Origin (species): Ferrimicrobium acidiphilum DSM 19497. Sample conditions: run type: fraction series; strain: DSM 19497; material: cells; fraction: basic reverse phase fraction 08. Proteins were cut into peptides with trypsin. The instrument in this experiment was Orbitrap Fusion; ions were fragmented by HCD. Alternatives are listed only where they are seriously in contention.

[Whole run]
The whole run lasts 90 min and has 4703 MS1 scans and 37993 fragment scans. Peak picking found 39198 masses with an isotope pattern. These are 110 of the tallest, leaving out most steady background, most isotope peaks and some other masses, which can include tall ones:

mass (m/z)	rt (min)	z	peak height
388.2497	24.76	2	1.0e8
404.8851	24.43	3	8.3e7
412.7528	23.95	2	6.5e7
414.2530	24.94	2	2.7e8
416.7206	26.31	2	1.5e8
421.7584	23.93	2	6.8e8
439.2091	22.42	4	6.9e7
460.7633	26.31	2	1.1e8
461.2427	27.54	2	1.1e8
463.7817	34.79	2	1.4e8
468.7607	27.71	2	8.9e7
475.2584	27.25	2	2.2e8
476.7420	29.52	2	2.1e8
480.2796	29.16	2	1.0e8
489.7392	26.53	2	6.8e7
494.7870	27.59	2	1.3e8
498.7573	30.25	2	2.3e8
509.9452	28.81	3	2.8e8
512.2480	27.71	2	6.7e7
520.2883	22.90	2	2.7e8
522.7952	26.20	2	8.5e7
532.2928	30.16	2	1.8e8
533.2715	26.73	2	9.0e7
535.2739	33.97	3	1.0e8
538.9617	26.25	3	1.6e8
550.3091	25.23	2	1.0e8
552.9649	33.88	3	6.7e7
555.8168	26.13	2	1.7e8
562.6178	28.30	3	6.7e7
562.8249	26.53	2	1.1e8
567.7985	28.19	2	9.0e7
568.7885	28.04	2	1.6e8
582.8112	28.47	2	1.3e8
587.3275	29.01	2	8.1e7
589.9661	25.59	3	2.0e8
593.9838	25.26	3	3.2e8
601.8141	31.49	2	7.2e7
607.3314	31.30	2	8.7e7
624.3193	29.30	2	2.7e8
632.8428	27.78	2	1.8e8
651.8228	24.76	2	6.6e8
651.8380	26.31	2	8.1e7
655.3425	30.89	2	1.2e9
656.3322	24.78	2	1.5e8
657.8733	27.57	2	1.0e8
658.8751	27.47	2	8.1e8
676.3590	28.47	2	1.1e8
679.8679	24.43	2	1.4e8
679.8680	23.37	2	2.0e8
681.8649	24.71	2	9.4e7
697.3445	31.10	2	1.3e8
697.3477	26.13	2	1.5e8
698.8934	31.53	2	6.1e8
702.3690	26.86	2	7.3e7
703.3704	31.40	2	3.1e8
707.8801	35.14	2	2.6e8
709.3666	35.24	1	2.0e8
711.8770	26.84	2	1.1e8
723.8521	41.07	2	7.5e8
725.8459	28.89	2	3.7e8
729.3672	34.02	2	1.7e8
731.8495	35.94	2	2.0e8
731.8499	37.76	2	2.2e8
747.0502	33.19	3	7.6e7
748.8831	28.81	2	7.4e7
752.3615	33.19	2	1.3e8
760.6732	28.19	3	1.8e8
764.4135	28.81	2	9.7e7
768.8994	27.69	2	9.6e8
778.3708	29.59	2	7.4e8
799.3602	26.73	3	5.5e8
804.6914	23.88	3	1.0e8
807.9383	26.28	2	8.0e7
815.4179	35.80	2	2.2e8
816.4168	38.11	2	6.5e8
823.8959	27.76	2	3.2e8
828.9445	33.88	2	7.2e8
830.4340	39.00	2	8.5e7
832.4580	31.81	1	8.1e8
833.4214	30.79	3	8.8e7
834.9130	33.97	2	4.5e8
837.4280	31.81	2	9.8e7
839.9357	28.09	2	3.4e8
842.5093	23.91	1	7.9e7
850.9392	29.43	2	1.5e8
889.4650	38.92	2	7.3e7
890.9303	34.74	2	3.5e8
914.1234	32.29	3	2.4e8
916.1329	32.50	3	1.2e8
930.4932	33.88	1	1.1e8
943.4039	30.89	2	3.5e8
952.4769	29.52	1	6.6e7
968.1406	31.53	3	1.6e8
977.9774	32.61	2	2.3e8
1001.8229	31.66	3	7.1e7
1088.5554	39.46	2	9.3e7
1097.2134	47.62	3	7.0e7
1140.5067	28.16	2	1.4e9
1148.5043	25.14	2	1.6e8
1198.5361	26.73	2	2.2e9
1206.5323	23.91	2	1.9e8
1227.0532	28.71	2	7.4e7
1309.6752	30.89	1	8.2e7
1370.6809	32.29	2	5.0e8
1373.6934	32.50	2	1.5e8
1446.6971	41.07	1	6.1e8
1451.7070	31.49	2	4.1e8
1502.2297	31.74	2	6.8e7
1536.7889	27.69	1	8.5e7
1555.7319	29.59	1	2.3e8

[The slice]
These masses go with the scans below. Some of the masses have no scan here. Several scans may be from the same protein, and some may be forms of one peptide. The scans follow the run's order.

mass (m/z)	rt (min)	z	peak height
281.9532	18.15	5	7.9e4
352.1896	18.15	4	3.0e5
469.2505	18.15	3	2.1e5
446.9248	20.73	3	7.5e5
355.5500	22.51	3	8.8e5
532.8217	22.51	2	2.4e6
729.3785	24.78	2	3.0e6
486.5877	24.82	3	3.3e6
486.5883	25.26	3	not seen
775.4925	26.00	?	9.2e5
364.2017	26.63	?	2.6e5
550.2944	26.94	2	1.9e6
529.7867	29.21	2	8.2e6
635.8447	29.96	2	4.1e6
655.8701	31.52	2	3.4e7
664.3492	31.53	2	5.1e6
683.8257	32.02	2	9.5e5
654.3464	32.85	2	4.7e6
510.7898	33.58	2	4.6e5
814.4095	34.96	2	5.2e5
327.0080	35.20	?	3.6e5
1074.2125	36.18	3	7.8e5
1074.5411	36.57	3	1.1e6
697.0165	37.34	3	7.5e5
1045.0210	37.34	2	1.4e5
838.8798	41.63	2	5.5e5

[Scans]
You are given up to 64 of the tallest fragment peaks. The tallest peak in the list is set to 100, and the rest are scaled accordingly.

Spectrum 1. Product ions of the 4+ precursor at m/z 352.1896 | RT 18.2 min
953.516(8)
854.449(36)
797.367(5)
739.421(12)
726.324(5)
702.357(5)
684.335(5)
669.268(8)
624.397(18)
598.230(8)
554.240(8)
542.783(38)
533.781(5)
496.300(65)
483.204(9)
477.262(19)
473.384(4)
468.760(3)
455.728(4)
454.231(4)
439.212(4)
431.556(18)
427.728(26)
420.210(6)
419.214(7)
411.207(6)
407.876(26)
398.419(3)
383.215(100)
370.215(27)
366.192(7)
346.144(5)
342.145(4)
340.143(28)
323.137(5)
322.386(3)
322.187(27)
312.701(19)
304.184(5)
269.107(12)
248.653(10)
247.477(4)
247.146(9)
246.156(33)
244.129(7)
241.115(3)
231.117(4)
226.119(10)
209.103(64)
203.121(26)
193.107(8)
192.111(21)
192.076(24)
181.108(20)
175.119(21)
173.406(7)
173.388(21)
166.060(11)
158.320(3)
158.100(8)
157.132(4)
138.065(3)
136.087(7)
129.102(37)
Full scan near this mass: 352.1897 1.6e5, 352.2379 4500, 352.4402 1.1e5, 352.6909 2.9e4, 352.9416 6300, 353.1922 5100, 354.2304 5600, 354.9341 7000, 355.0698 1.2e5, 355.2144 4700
Assigned peaks: 157.132 a2 | 175.119 y1 | 181.108 internal AH-CO | 192.111 y3(2+) | 203.121 internal MV-CO | 209.103 internal AH | 231.117 internal MV | 244.129 internal DK | 246.156 y2 | 247.146 y6(3+) | 248.653 y4(2+) | 269.107 internal HM | 304.184 y5-NH3(2+) | 312.701 y5(2+) | 322.187 b3 | 340.143 internal AHM | 346.144 internal MVD | 366.192 y3-NH3 | 370.215 y6(2+) | 383.215 y3 | 407.876 y10(3+) | 419.214 y7-NH3(2+) | 427.728 y7(2+) | 431.556 y11(3+) | 439.212 internal AHMV | 455.728 b8(2+) | 477.262 y8(2+) | 483.204 internal HMVD | 496.300 y4 | 533.781 y9-H2O(2+) | 542.783 y9(2+) | 624.397 y5 | 739.421 y6 | 854.449 y7 | 953.516 y8
Interpretation: LAHMVDDKIHAR (confident, 99%)

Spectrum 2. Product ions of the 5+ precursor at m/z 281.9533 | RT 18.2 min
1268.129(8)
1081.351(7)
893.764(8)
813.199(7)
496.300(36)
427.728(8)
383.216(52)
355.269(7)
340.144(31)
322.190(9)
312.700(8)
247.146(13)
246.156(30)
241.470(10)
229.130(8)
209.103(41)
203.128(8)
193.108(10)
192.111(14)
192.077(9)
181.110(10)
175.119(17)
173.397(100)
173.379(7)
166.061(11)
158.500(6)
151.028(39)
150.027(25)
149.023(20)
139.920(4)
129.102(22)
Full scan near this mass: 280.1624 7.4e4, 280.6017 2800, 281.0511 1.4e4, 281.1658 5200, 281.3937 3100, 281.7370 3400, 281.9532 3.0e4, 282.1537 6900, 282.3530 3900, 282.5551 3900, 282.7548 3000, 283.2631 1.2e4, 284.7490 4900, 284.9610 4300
The same neutral mass as scan 1, in a different charge state and at about the same time. Recurring here: that scan's y1, y2, y3, y3(2+), y4, y5(2+), y6(3+) and y7(2+).
Assigned peaks: 175.119 y1 | 192.111 y3(2+) | 229.130 y2-NH3 | 246.156 y2 | 247.146 y6(3+) | 312.700 y5(2+) | 322.190 b3 | 340.144 internal AHM | 383.216 y3 | 427.728 y7(2+) | 496.300 y4
Interpretation: LAHMVDDKIHAR (confident, 99%)

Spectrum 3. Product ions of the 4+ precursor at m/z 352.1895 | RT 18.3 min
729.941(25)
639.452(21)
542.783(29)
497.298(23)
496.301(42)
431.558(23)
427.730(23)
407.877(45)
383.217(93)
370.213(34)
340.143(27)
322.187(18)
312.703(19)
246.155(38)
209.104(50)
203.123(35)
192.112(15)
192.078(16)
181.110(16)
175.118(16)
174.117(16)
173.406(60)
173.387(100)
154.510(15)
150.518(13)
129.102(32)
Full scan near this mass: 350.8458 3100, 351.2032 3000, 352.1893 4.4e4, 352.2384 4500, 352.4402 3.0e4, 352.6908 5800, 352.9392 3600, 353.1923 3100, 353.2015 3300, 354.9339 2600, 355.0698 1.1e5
Same precursor as scan 1 and at about the same time. Recurring here: scan 1's y3(2+), y4, y5(2+), y6(2+), y7(2+), y9(2+), y10(3+) and y11(3+).
Assigned peaks: 175.118 y1 | 181.110 internal AH-CO | 192.112 y3(2+) | 209.104 internal AH | 246.155 y2 | 312.703 y5(2+) | 322.187 b3 | 340.143 internal AHM | 370.213 y6(2+) | 383.217 y3 | 407.877 y10(3+) | 427.730 y7(2+) | 431.558 y11(3+) | 496.301 y4 | 542.783 y9(2+)
Interpretation: LAHMVDDKIHAR (confident, 99%)

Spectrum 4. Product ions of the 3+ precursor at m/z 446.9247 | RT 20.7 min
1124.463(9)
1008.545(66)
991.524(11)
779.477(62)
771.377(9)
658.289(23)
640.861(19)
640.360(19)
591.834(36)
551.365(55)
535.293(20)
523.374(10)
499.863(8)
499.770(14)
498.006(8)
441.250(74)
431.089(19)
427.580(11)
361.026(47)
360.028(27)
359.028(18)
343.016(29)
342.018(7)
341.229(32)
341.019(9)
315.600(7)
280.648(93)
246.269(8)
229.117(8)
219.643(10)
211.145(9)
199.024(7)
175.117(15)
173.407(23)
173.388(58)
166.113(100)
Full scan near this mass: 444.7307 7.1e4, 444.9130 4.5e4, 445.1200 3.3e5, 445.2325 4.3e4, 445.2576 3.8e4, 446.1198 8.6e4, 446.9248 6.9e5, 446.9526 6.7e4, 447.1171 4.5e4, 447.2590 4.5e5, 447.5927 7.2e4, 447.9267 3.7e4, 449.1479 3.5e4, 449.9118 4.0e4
Assigned peaks: 166.113 y2(2+) | 175.117 y1 | 211.145 internal PL | 219.643 b4(2+) | 229.117 internal ID | 280.648 y4(2+) | 341.229 b3 | 441.250 prec-NH3(3+) | 499.770 y8(2+) | 523.374 a5 | 535.293 y9(2+) | 551.365 b5 | 591.834 y10(2+) | 658.289 y5-NH3 | 771.377 y6-NH3 | 779.477 b7 | 991.524 b9-NH3 | 1008.545 b9
Interpretation: RLAPLIDNDRR (confident, 99%)

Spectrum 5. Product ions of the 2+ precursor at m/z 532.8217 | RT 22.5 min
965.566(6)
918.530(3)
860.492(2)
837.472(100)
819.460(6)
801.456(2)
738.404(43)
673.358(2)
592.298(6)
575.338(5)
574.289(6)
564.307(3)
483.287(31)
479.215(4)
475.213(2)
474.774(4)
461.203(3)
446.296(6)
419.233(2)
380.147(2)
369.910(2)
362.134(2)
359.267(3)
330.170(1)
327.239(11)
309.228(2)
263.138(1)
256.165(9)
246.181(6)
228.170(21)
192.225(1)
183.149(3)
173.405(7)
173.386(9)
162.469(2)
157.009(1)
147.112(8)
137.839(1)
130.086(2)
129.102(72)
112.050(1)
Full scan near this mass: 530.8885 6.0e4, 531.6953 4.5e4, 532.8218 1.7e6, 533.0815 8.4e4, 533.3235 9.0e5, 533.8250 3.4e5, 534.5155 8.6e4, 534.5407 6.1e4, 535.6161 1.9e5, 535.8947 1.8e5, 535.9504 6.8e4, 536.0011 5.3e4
Assigned peaks: 129.102 y1-H2O | 130.086 y1-NH3 | 147.112 y1 | 228.170 b2 | 246.181 y2 | 263.138 internal VY | 309.228 b3-H2O | 327.239 b3 | 359.267 y3 | 362.134 internal YES-H2O | 380.147 internal YES | 446.296 y4 | 474.774 y8-NH3(2+) | 479.215 internal VYES | 483.287 y8(2+) | 575.338 y5 | 738.404 y6 | 801.456 b7-H2O | 819.460 b7 | 837.472 y7 | 918.530 b8 | 965.566 y8
Interpretation: VKVYESIVK (confident, 99%)

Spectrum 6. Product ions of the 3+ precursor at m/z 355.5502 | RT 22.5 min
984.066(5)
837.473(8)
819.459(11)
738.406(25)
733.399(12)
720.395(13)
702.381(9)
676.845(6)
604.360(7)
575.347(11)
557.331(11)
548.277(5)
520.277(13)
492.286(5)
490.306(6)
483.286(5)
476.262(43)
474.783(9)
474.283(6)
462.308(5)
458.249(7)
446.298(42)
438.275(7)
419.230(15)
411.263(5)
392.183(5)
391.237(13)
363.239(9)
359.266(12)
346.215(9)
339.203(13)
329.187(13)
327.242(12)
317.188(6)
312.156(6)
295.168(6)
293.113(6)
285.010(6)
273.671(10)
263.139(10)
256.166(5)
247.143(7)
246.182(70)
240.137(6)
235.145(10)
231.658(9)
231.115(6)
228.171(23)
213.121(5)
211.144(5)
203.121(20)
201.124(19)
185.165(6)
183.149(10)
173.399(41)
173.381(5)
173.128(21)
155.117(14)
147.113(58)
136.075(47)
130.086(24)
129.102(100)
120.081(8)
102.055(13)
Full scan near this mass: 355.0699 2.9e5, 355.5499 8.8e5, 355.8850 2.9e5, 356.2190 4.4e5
Same neutral mass as scan 5, at another charge and at about the same time. The peaks in common include scan 5's y1, y2, y3, y4, y5, y6, y7 and y8(2+).
Assigned peaks: 102.055 immonium E | 129.102 y1-H2O | 130.086 y1-NH3 | 136.075 immonium Y | 147.113 y1 | 155.117 b3-H2O(2+) | 173.128 internal SI-CO | 201.124 internal SI | 211.144 b2-NH3 | 228.171 b2 | 235.145 internal VY-CO | 246.182 y2 | 263.139 internal VY | 293.113 internal YE | 327.242 b3 | 359.266 y3 | 391.237 internal KVY | 392.183 internal VYE | 446.298 y4 | 462.308 a4 | 474.283 y8-H2O(2+) | 474.783 y8-NH3(2+) | 483.286 y8(2+) | 490.306 b4 | 520.277 internal KVYE | 557.331 y5-H2O | 575.347 y5 | 720.395 y6-H2O | 738.406 y6 | 819.459 b7 | 837.473 y7
Interpretation: VKVYESIVK (confident, 99%)

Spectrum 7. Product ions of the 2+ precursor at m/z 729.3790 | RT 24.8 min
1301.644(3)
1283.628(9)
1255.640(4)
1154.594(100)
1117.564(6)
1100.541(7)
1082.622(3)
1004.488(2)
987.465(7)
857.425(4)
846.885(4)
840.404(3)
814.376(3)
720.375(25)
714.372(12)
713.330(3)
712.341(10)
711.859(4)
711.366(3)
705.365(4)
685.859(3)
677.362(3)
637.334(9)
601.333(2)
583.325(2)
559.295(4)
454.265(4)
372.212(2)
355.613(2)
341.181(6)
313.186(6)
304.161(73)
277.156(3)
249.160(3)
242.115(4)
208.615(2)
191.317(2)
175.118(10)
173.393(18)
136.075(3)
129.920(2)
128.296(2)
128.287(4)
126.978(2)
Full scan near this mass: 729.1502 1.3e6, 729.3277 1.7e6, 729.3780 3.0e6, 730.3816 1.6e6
Assigned peaks: 175.118 y1 | 242.115 b3 | 304.161 y2 | 313.186 a4 | 341.181 b4 | 454.265 b5 | 559.295 y9(2+) | 583.325 b6-H2O | 601.333 b6 | 637.334 y11(2+) | 685.859 y12(2+) | 712.341 y6-NH3 | 720.375 prec-H2O(2+) | 857.425 y7 | 987.465 y8-NH3 | 1004.488 y8 | 1100.541 y9-NH3 | 1117.564 y9 | 1154.594 b11 | 1255.640 y11-H2O | 1283.628 b12
Interpretation: SPGVLFQPGRDQ(deam)R (confident, 99%)

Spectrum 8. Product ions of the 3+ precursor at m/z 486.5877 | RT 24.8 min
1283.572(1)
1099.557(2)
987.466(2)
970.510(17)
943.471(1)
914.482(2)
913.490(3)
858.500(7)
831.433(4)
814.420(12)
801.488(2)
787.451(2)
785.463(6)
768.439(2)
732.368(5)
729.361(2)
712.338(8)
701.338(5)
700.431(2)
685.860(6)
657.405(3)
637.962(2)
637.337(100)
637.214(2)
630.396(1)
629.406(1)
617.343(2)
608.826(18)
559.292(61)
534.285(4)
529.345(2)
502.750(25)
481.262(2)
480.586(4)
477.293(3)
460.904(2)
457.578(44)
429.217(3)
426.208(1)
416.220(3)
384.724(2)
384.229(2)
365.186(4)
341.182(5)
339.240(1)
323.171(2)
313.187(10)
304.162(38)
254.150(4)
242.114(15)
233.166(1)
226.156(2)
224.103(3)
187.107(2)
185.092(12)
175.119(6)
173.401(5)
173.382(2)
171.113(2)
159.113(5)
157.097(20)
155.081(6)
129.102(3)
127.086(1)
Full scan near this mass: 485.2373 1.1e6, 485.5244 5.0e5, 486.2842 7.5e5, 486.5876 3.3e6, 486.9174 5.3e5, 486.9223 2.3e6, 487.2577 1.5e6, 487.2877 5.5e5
The same neutral mass as scan 7, in a different charge state and at about the same time. The peaks in common include that scan's b3, b4, y1, y2, y9(2+), y11(2+) and y12(2+).
Assigned peaks: 127.086 internal PG-CO | 155.081 internal PG | 157.097 a2 | 175.119 y1 | 185.092 b2 | 224.103 b3-H2O | 242.114 b3 | 254.150 internal PGV | 304.162 y2 | 313.187 a4 | 323.171 b4-H2O | 341.182 b4 | 365.186 y6(2+) | 426.208 internal PGRD | 429.217 y7(2+) | 457.578 y12(3+) | 480.586 prec-H2O(3+) | 502.750 y8(2+) | 559.292 y9(2+) | 608.826 y10(2+) | 637.337 y11(2+) | 685.860 y12(2+) | 712.338 y6-NH3 | 729.361 y6 | 987.466 y8-NH3 | 1099.557 y9-H2O
Interpretation: SPGVLFQPGRDQ(deam)R (confident, 99%)

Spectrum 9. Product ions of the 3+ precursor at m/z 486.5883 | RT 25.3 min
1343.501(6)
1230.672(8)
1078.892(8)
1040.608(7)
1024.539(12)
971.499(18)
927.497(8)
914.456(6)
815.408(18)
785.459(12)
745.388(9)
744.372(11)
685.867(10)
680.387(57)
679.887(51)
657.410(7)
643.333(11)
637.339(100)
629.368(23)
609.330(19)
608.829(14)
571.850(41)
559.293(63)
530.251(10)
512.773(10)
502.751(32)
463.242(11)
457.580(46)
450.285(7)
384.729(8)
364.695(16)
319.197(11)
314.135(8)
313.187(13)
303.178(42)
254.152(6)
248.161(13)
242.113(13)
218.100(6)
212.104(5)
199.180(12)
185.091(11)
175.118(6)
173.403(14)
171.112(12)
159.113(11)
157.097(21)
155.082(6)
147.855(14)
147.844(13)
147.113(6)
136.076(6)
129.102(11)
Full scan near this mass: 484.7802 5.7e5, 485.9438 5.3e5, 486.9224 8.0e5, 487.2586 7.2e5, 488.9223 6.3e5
The same neutral mass as scan 7, in a different charge state and at about the same time. A modification may sit on another residue here, which would move the fragments between the two sites. Recurring here: scan 7's b3, y1, y9(2+), y11(2+) and y12(2+).
Assigned peaks: 157.097 a2 | 175.118 y1 | 185.091 b2 | 242.113 b3 | 254.152 internal PGV | 303.178 y2 | 364.695 y6(2+) | 457.580 y12(3+) | 502.751 y8(2+) | 559.293 y9(2+) | 608.829 y10(2+) | 609.330 y10(2+)+i | 637.339 y11(2+) | 685.867 y12(2+)
Interpretation: SPGVLFQ(deam)PGRDQR (probable, 95%)

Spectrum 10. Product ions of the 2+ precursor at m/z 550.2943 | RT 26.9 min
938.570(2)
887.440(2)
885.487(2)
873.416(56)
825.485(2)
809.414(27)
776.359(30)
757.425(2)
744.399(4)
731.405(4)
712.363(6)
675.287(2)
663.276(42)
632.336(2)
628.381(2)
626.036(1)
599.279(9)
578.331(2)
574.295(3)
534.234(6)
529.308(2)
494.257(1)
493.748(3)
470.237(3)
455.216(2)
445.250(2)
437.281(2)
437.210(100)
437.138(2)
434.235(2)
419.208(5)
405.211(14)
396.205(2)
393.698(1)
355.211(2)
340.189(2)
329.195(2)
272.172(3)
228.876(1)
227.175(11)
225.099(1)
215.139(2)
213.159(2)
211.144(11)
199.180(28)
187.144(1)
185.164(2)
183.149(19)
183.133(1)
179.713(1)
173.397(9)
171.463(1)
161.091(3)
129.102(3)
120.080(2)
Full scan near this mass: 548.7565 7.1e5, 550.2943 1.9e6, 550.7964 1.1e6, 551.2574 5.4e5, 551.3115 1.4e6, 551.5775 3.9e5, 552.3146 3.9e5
Assigned peaks: 183.149 internal LP-CO | 199.180 a2 | 211.144 internal LP | 227.175 b2 | 272.172 y2 | 340.189 internal PLE | 355.211 y3-CH4SO | 405.211 y7-CH4SO(2+) | 419.208 y3 | 437.210 y7(2+) | 455.216 internal PLED | 470.237 y4-CH4SO | 493.748 y8(2+) | 534.234 y4 | 599.279 y5-CH4SO | 663.276 y5 | 712.363 y6-CH4SO | 776.359 y6 | 809.414 y7-CH4SO | 873.416 y7
Interpretation: ILPLEDM(ox)PR (confident, 99%)

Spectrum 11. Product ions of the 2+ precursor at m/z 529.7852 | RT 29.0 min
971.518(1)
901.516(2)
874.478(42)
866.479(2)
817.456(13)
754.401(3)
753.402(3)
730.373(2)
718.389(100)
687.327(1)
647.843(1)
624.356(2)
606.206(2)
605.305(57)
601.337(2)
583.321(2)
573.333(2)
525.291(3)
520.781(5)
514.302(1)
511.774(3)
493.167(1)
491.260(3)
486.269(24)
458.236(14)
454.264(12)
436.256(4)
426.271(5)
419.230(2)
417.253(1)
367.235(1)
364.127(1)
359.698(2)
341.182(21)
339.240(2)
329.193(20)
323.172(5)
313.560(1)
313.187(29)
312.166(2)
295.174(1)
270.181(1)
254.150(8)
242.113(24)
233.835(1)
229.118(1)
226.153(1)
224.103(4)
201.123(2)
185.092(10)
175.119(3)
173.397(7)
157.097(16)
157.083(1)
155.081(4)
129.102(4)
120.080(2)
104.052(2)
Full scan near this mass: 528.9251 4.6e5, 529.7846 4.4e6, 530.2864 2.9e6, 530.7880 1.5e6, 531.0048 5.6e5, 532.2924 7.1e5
Against scan 8, this peptide measures about 399.19 Da lighter. Recurring here: scan 8's b2, b3, b4 and y1. Shifted by that mass, divided by the ion's charge: scan 8's y9(2+) to 359.698 (y6(2+) here), y12(2+) to 486.269 (y9(2+) here).
Assigned peaks: 120.080 immonium F | 155.081 internal PG | 157.097 a2 | 175.119 y1 | 185.092 b2 | 224.103 b3-H2O | 242.113 b3 | 254.150 internal PGV | 270.181 internal GVL | 312.166 y3-NH3 | 313.187 a4 | 323.172 b4-H2O | 329.193 y3 | 341.182 b4 | 359.698 y6(2+) | 367.235 internal PGVL | 417.253 internal GVLF | 426.271 a5 | 436.256 b5-H2O | 454.264 b5 | 458.236 y4 | 486.269 y9(2+) | 514.302 internal PGVLF | 520.781 prec-H2O(2+) | 583.321 b6-H2O | 601.337 b6 | 605.305 y5 | 718.389 y6 | 730.373 b7 | 817.456 y7 | 874.478 y8
Interpretation: SPGVLFQ(deam)PGR (confident, 99%)

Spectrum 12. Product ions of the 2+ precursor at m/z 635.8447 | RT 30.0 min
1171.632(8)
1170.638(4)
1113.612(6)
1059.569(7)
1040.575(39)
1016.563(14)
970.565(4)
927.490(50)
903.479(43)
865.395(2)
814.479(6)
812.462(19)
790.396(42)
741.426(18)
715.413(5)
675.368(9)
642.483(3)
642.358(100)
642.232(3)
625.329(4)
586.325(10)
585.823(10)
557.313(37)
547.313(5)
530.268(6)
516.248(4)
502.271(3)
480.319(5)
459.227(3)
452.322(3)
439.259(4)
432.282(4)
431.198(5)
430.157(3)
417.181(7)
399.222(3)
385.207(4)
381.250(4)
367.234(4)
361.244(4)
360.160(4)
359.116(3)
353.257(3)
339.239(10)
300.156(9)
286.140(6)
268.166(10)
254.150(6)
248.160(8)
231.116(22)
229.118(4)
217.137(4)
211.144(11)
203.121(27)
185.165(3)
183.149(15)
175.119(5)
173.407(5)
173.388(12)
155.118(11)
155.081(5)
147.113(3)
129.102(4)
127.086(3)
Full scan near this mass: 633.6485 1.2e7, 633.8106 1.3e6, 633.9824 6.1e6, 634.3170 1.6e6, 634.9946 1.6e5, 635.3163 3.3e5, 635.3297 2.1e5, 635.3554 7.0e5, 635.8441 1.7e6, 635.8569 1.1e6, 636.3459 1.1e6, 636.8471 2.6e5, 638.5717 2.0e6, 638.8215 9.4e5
Assigned peaks: 175.119 y1 | 203.121 a2 | 229.118 internal ID | 231.116 b2 | 268.166 internal AVP | 286.140 internal DAV | 360.160 internal MID | 367.234 internal AVPV | 399.222 internal IDAV | 431.198 internal MIDA | 459.227 b4 | 502.271 a5 | 530.268 b5 | 625.329 y6-NH3 | 642.358 y6 | 741.426 y7 | 812.462 y8 | 927.490 y9 | 1040.575 y10
Interpretation: VMIDAVPVAAER (confident, 99%)
Likely interfering peptide: GELGVVVNNLQK (2+), giving 147.113 y1 | 300.156 b3 | 715.413 y6 | 814.479 y7 | 970.565 y9

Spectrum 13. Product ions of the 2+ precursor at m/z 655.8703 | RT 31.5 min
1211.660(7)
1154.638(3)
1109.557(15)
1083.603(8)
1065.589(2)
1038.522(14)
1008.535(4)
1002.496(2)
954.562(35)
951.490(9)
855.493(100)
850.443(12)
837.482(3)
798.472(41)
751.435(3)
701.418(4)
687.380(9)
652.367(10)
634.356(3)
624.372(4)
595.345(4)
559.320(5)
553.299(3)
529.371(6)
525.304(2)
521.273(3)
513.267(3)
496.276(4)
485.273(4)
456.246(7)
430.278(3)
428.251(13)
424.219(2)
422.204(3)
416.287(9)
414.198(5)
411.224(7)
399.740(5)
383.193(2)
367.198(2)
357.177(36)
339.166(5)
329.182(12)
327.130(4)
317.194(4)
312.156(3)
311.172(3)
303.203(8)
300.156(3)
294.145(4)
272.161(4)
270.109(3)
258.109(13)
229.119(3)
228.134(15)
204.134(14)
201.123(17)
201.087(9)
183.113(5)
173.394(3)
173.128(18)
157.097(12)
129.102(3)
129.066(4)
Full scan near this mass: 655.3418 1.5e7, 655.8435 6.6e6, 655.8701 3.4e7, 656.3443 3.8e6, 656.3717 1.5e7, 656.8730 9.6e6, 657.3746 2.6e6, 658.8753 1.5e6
Assigned peaks: 129.066 internal GA | 129.102 a2 | 157.097 b2 | 201.087 internal AE | 204.134 y2 | 228.134 b3 | 229.119 internal EV | 258.109 internal GAE | 270.109 internal PGD | 300.156 internal AEV | 303.203 y3 | 311.172 internal VGPG | 327.130 internal GPGD | 329.182 a4 | 339.166 b4-H2O | 357.177 b4 | 383.193 internal EVGP | 399.740 y8(2+) | 416.287 y4 | 428.251 y9(2+) | 456.246 b5 | 485.273 a6 | 496.276 internal PGDIL | 513.267 b6 | 529.371 y5 | 595.345 internal PGDILV | 701.418 y7 | 798.472 y8 | 837.482 y9-H2O | 855.493 y9 | 954.562 y10 | 1008.535 b11 | 1065.589 y11-H2O | 1083.603 y11 | 1154.638 y12 | 1211.660 y13
Interpretation: VGAEVGPGDILVGK (confident, 99%)
Likely interfering peptide: SLASTYQELAAR (2+), giving 201.123 b2 | 272.161 b3 | 317.194 y3 | 430.278 y4 | 559.320 y5 | 687.380 y6 | 850.443 y7 | 951.490 y8 | 1038.522 y9 | 1109.557 y10

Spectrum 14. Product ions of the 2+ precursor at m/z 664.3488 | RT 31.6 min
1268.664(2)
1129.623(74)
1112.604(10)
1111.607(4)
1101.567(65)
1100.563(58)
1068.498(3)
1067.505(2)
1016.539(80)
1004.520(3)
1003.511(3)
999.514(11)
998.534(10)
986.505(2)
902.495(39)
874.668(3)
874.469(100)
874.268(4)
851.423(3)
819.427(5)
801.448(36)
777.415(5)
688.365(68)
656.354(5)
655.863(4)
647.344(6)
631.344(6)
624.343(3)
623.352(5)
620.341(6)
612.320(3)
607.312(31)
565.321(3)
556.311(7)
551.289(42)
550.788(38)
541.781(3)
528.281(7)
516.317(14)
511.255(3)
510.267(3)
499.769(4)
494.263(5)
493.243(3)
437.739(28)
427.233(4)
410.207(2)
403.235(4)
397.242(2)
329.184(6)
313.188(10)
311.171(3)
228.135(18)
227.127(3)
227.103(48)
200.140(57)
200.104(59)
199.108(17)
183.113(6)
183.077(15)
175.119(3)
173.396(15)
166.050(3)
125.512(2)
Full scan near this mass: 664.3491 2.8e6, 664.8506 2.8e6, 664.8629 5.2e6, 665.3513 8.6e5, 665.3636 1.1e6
Assigned peaks: 200.140 a2 | 228.135 b2 | 437.739 y8(2+) | 494.263 internal PEPGI | 541.781 y10-H2O(2+) | 550.788 y10(2+) | 551.289 b5 | 607.312 y5 | 777.415 y7 | 874.469 y8 | 1003.511 y9 | 1004.520 y9+i | 1100.563 y10 | 1101.567 y10+i
Interpretation: NIPEPGIPESFK (likely, 80%)

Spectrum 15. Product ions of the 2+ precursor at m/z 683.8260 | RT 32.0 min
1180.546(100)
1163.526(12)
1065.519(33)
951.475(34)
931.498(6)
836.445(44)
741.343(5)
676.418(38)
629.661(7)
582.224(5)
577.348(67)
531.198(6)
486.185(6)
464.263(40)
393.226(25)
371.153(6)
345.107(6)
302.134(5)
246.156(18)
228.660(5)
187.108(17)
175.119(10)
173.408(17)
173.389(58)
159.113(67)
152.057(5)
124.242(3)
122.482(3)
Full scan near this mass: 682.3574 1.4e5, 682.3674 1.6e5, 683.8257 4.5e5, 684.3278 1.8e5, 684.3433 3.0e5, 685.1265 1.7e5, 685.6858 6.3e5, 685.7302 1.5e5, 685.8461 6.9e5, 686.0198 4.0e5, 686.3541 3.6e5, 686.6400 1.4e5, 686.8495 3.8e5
Assigned peaks: 159.113 a2 | 175.119 y1 | 187.108 b2 | 246.156 y2 | 302.134 b3 | 345.107 internal DND | 393.226 y3 | 464.263 y4 | 577.348 y5 | 676.418 y6 | 836.445 y7 | 951.475 y8 | 1065.519 y9 | 1163.526 y10-NH3 | 1180.546 y10
Interpretation: SVDNDC(cam)VLAFAR (confident, 99%)

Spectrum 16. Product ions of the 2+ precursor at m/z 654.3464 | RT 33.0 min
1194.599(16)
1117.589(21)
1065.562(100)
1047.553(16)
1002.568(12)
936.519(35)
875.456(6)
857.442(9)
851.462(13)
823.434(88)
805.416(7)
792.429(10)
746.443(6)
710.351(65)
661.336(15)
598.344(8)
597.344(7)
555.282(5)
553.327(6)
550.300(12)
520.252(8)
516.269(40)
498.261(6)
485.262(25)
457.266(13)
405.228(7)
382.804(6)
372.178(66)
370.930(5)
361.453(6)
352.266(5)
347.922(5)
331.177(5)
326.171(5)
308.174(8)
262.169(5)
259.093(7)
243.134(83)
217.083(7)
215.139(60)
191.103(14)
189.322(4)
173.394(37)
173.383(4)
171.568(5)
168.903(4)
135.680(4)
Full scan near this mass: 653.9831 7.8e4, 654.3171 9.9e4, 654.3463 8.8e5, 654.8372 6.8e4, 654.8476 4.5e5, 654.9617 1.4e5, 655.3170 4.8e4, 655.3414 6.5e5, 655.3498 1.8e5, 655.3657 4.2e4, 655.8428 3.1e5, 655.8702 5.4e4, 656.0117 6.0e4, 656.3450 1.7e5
Assigned peaks: 191.103 y2 | 215.139 a2 | 217.083 internal DT | 243.134 b2 | 259.093 internal EE | 308.174 internal LGH | 326.171 internal PLD | 372.178 b3 | 405.228 internal LGHP | 457.266 a4 | 485.262 b4 | 498.261 y5-H2O | 516.269 y5 | 550.300 b10-H2O(2+) | 598.344 b5 | 710.351 y7 | 792.429 b7 | 805.416 y8-H2O | 823.434 y8 | 936.519 y9 | 1002.568 b9 | 1047.553 y10-H2O | 1065.562 y10 | 1117.589 b10 | 1194.599 y11
Interpretation: LEEILGHPLDTA (confident, 99%)

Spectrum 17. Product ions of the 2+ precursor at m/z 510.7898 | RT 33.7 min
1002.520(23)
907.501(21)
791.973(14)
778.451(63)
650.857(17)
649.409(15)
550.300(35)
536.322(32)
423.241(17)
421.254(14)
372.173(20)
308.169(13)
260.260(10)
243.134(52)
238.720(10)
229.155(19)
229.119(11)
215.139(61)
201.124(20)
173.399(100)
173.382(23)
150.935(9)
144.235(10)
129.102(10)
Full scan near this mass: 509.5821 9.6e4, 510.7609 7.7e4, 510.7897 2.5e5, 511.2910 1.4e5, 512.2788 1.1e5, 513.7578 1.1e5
Against scan 16, the neutral mass is about 287.11 Da lighter. Recurring here: scan 16's b2 and b3. Shifted by that mass: that scan's y5 to 229.155 (y2 here), y7 to 423.241 (y4 here), y8 to 536.322 (y5 here), y9 to 649.409 (y6 here), y10 to 778.451 (y7 here).
Assigned peaks: 215.139 a2 | 229.155 y2 | 243.134 b2 | 372.173 b3 | 423.241 y4 | 536.322 y5 | 649.409 y6 | 778.451 y7 | 907.501 y8
Interpretation: LEEILGHPL (confident, 99%)

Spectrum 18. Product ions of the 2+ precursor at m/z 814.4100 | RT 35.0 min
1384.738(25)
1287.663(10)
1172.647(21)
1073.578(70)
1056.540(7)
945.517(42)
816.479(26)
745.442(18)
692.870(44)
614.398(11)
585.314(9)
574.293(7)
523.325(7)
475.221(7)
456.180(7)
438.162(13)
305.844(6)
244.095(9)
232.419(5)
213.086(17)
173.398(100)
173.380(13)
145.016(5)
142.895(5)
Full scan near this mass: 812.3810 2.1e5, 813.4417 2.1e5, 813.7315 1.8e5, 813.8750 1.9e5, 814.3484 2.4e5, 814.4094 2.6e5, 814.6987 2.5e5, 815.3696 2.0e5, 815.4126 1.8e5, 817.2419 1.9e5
Assigned peaks: 213.086 internal PD | 244.095 b2 | 438.162 b4-H2O | 456.180 b4 | 614.398 y5 | 692.870 y12(2+) | 745.442 y6 | 816.479 y7 | 945.517 y8 | 1056.540 y9-NH3 | 1073.578 y9 | 1172.647 y10 | 1287.663 y11 | 1384.738 y12
Interpretation: ENPDVQEAMLQVVR (confident, 99%)

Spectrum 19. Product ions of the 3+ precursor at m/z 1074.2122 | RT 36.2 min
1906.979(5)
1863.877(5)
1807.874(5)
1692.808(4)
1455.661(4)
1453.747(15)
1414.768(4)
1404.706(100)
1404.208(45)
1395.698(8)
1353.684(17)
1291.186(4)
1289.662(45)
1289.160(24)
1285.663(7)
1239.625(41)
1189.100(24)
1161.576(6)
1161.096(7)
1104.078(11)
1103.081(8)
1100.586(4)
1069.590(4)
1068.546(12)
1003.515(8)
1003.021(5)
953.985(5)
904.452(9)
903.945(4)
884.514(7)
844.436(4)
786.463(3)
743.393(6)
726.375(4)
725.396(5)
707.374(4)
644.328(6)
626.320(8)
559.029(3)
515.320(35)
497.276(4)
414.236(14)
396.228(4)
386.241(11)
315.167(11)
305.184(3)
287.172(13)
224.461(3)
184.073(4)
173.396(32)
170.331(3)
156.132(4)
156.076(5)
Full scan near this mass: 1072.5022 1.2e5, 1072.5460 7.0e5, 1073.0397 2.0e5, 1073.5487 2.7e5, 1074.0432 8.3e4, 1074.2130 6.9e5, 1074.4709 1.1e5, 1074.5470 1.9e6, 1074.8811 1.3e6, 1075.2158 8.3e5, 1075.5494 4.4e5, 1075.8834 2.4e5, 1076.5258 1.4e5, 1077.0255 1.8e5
Assigned peaks: 184.073 b3-H2O | 287.172 y3-H2O | 305.184 y3 | 315.167 b4 | 386.241 a5 | 396.228 b5-H2O | 414.236 b5 | 497.276 b6-H2O | 515.320 y5 | 626.320 b7-H2O | 644.328 b7 | 725.396 b8-H2O | 743.393 b8 | 844.436 b9 | 884.514 y9 | 903.945 y17(2+) | 1003.021 y19(2+) | 1003.515 y19(2+)+i | 1068.546 prec-NH3(3+) | 1100.586 y11 | 1103.081 y21(2+) | 1189.100 y23(2+) | 1239.625 y24(2+) | 1285.663 y13 | 1289.160 y25(2+) | 1289.662 y25(2+)+i | 1353.684 b27(2+) | 1395.698 y27-NH3(2+) | 1404.208 y27(2+) | 1404.706 y27(2+)+i | 1414.768 b15 | 1453.747 y28(2+) | 1692.808 b17 | 1807.874 b18
Interpretation: GSGLVTEVTGDSIVVDYDKGQTDVNGVPLGTK (probable, 90%)

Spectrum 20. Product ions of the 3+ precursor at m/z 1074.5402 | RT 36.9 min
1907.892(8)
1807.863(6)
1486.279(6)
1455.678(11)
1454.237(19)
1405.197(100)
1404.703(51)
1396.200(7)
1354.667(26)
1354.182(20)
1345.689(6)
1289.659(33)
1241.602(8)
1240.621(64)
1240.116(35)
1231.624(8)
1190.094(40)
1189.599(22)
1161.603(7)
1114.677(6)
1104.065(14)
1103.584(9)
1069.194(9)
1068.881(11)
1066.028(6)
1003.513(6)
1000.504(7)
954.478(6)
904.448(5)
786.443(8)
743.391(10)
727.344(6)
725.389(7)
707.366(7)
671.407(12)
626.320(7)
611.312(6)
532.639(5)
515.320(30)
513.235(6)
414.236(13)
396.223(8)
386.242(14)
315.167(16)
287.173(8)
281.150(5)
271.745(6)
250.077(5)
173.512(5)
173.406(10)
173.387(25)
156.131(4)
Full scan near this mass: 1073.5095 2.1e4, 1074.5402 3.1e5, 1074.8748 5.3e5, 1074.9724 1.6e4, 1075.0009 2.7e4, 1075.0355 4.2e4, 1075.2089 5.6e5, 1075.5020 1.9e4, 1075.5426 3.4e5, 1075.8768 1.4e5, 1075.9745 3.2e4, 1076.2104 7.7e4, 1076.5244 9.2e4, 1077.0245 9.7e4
Compared with scan 19, this peptide measures about 0.98 Da heavier. Shared peaks include scan 19's b4, b5, b8, b18 and y5. Shifted by that mass, divided by the ion's charge: that scan's y17(2+) to 904.448, y19(2+) to 1003.513, y21(2+) to 1103.584, y23(2+) to 1189.599, y24(2+) to 1240.116.
Assigned peaks: 287.173 y3-H2O | 315.167 b4 | 386.242 a5 | 396.223 b5-H2O | 414.236 b5 | 515.320 y5 | 626.320 b7-H2O | 671.407 y7 | 725.389 b8-H2O | 743.391 b8 | 786.443 y8 | 904.448 y17(2+) | 1003.513 y19(2+) | 1068.881 prec-NH3(3+) | 1103.584 y21(2+) | 1189.599 y23(2+) | 1190.094 y23(2+)+i | 1231.624 y24-NH3(2+) | 1240.116 y24(2+) | 1240.621 y24(2+)+i | 1289.659 y25(2+) | 1345.689 y26-NH3(2+) | 1354.182 y26(2+) | 1396.200 y27-NH3(2+) | 1404.703 y27(2+) | 1405.197 y27(2+)+i | 1454.237 y28(2+) | 1807.863 b18
Interpretation: GSGLVTEVTGDSIVVDYDKGQTDVN(deam)GVPLGTK (probable, 90%)

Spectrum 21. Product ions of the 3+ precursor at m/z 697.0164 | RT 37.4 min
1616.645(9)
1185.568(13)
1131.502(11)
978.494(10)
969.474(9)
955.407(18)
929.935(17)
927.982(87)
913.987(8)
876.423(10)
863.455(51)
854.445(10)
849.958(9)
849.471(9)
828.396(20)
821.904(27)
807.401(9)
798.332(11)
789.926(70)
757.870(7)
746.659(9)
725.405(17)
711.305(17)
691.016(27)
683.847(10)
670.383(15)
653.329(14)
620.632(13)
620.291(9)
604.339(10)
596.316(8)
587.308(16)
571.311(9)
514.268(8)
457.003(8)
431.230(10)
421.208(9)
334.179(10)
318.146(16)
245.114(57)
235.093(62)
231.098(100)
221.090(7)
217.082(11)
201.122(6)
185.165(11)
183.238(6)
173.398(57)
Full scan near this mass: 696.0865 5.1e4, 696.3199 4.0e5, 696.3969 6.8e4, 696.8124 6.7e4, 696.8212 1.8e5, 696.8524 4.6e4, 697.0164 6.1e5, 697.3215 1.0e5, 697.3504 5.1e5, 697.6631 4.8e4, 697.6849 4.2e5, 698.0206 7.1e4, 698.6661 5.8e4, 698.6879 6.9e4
Assigned peaks: 185.165 a2 | 217.082 y2-H2O | 231.098 internal ET | 235.093 y2 | 571.311 b5 | 604.339 b11(2+) | 670.383 b6 | 691.016 prec-H2O(3+) | 725.405 b13(2+) | 789.926 b14(2+) | 854.445 b15-H2O(2+) | 863.455 b15(2+) | 927.982 b16(2+) | 929.935 y16-H2O(2+)
Interpretation: LVKDDVLSSIHIEEFETD (probable, 90%)

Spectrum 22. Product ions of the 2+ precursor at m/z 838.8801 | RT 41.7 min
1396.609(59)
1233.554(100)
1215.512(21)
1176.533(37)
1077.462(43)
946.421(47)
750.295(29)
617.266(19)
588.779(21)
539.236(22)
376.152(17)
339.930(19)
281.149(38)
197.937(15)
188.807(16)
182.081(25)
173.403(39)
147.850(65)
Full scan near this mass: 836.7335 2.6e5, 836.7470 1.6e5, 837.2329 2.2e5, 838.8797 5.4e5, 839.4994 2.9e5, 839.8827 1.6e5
Assigned peaks: 182.081 y1 | 281.149 y2 | 376.152 internal PYD | 750.295 b7 | 946.421 b9 | 1077.462 b10 | 1176.533 b11 | 1233.554 b12 | 1396.609 b13
Interpretation: TGEPYDSPVMVGYVY (confident, 99%)

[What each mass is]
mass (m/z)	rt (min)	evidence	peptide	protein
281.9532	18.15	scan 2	LAHMVDDKIHAR	rpoB
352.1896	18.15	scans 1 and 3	LAHMVDDKIHAR	rpoB
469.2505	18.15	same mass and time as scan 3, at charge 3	LAHMVDDKIHAR	rpoB
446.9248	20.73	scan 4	RLAPLIDNDRR	treS
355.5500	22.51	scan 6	VKVYESIVK	rpoB
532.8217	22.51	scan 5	VKVYESIVK	rpoB
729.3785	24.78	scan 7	SPGVLFQPGRDQ(deam)R	rpoB
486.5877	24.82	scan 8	SPGVLFQPGRDQ(deam)R	rpoB
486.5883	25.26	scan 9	SPGVLFQ(deam)PGRDQR	rpoB
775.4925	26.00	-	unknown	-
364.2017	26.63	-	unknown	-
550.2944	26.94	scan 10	ILPLEDM(ox)PR	rpoB
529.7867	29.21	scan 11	SPGVLFQ(deam)PGR	rpoB
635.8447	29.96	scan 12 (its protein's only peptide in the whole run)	VMIDAVPVAAER	fgs (rests on one peptide)
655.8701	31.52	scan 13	VGAEVGPGDILVGK	rpoB
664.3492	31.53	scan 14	NIPEPGIPESFK (uncertain)	rpoB, if the peptide is right
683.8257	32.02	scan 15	SVDNDC(cam)VLAFAR	treS
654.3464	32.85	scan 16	LEEILGHPLDTA	rpoB
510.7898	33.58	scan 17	LEEILGHPL	rpoB
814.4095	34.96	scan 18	ENPDVQEAMLQVVR	treS
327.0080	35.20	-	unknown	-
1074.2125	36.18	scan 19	GSGLVTEVTGDSIVVDYDKGQTDVNGVPLGTK	rpoB
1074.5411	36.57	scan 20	GSGLVTEVTGDSIVVDYDKGQTDVN(deam)GVPLGTK	rpoB
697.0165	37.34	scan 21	LVKDDVLSSIHIEEFETD	rpoB
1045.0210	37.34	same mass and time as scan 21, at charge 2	LVKDDVLSSIHIEEFETD	rpoB
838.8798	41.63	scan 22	TGEPYDSPVMVGYVY	rpoB

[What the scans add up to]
- Scans 1, 2, 3, 5, 6, 7, 8, 9, 10, 11, 13, 16, 17, 19, 20, 21 and 22: 11 peptides of DNA-directed RNA polymerase subunit beta (rpoB, A0A0D8FWV3). These scans cover residues 142-154, 290-301, 628-659, 732-749, 783-796, 889-897, 1014-1028, 1032-1043 and 1099-1107 of its 1183 residues. Scan 14 may belong here too.
- Scans 4, 15 and 18: 3 peptides of maltose alpha-D-glucosyltransferase (treS, A0A0D8FYM6). These scans cover residues 186-199, 354-364 and 477-488 of its 557 residues.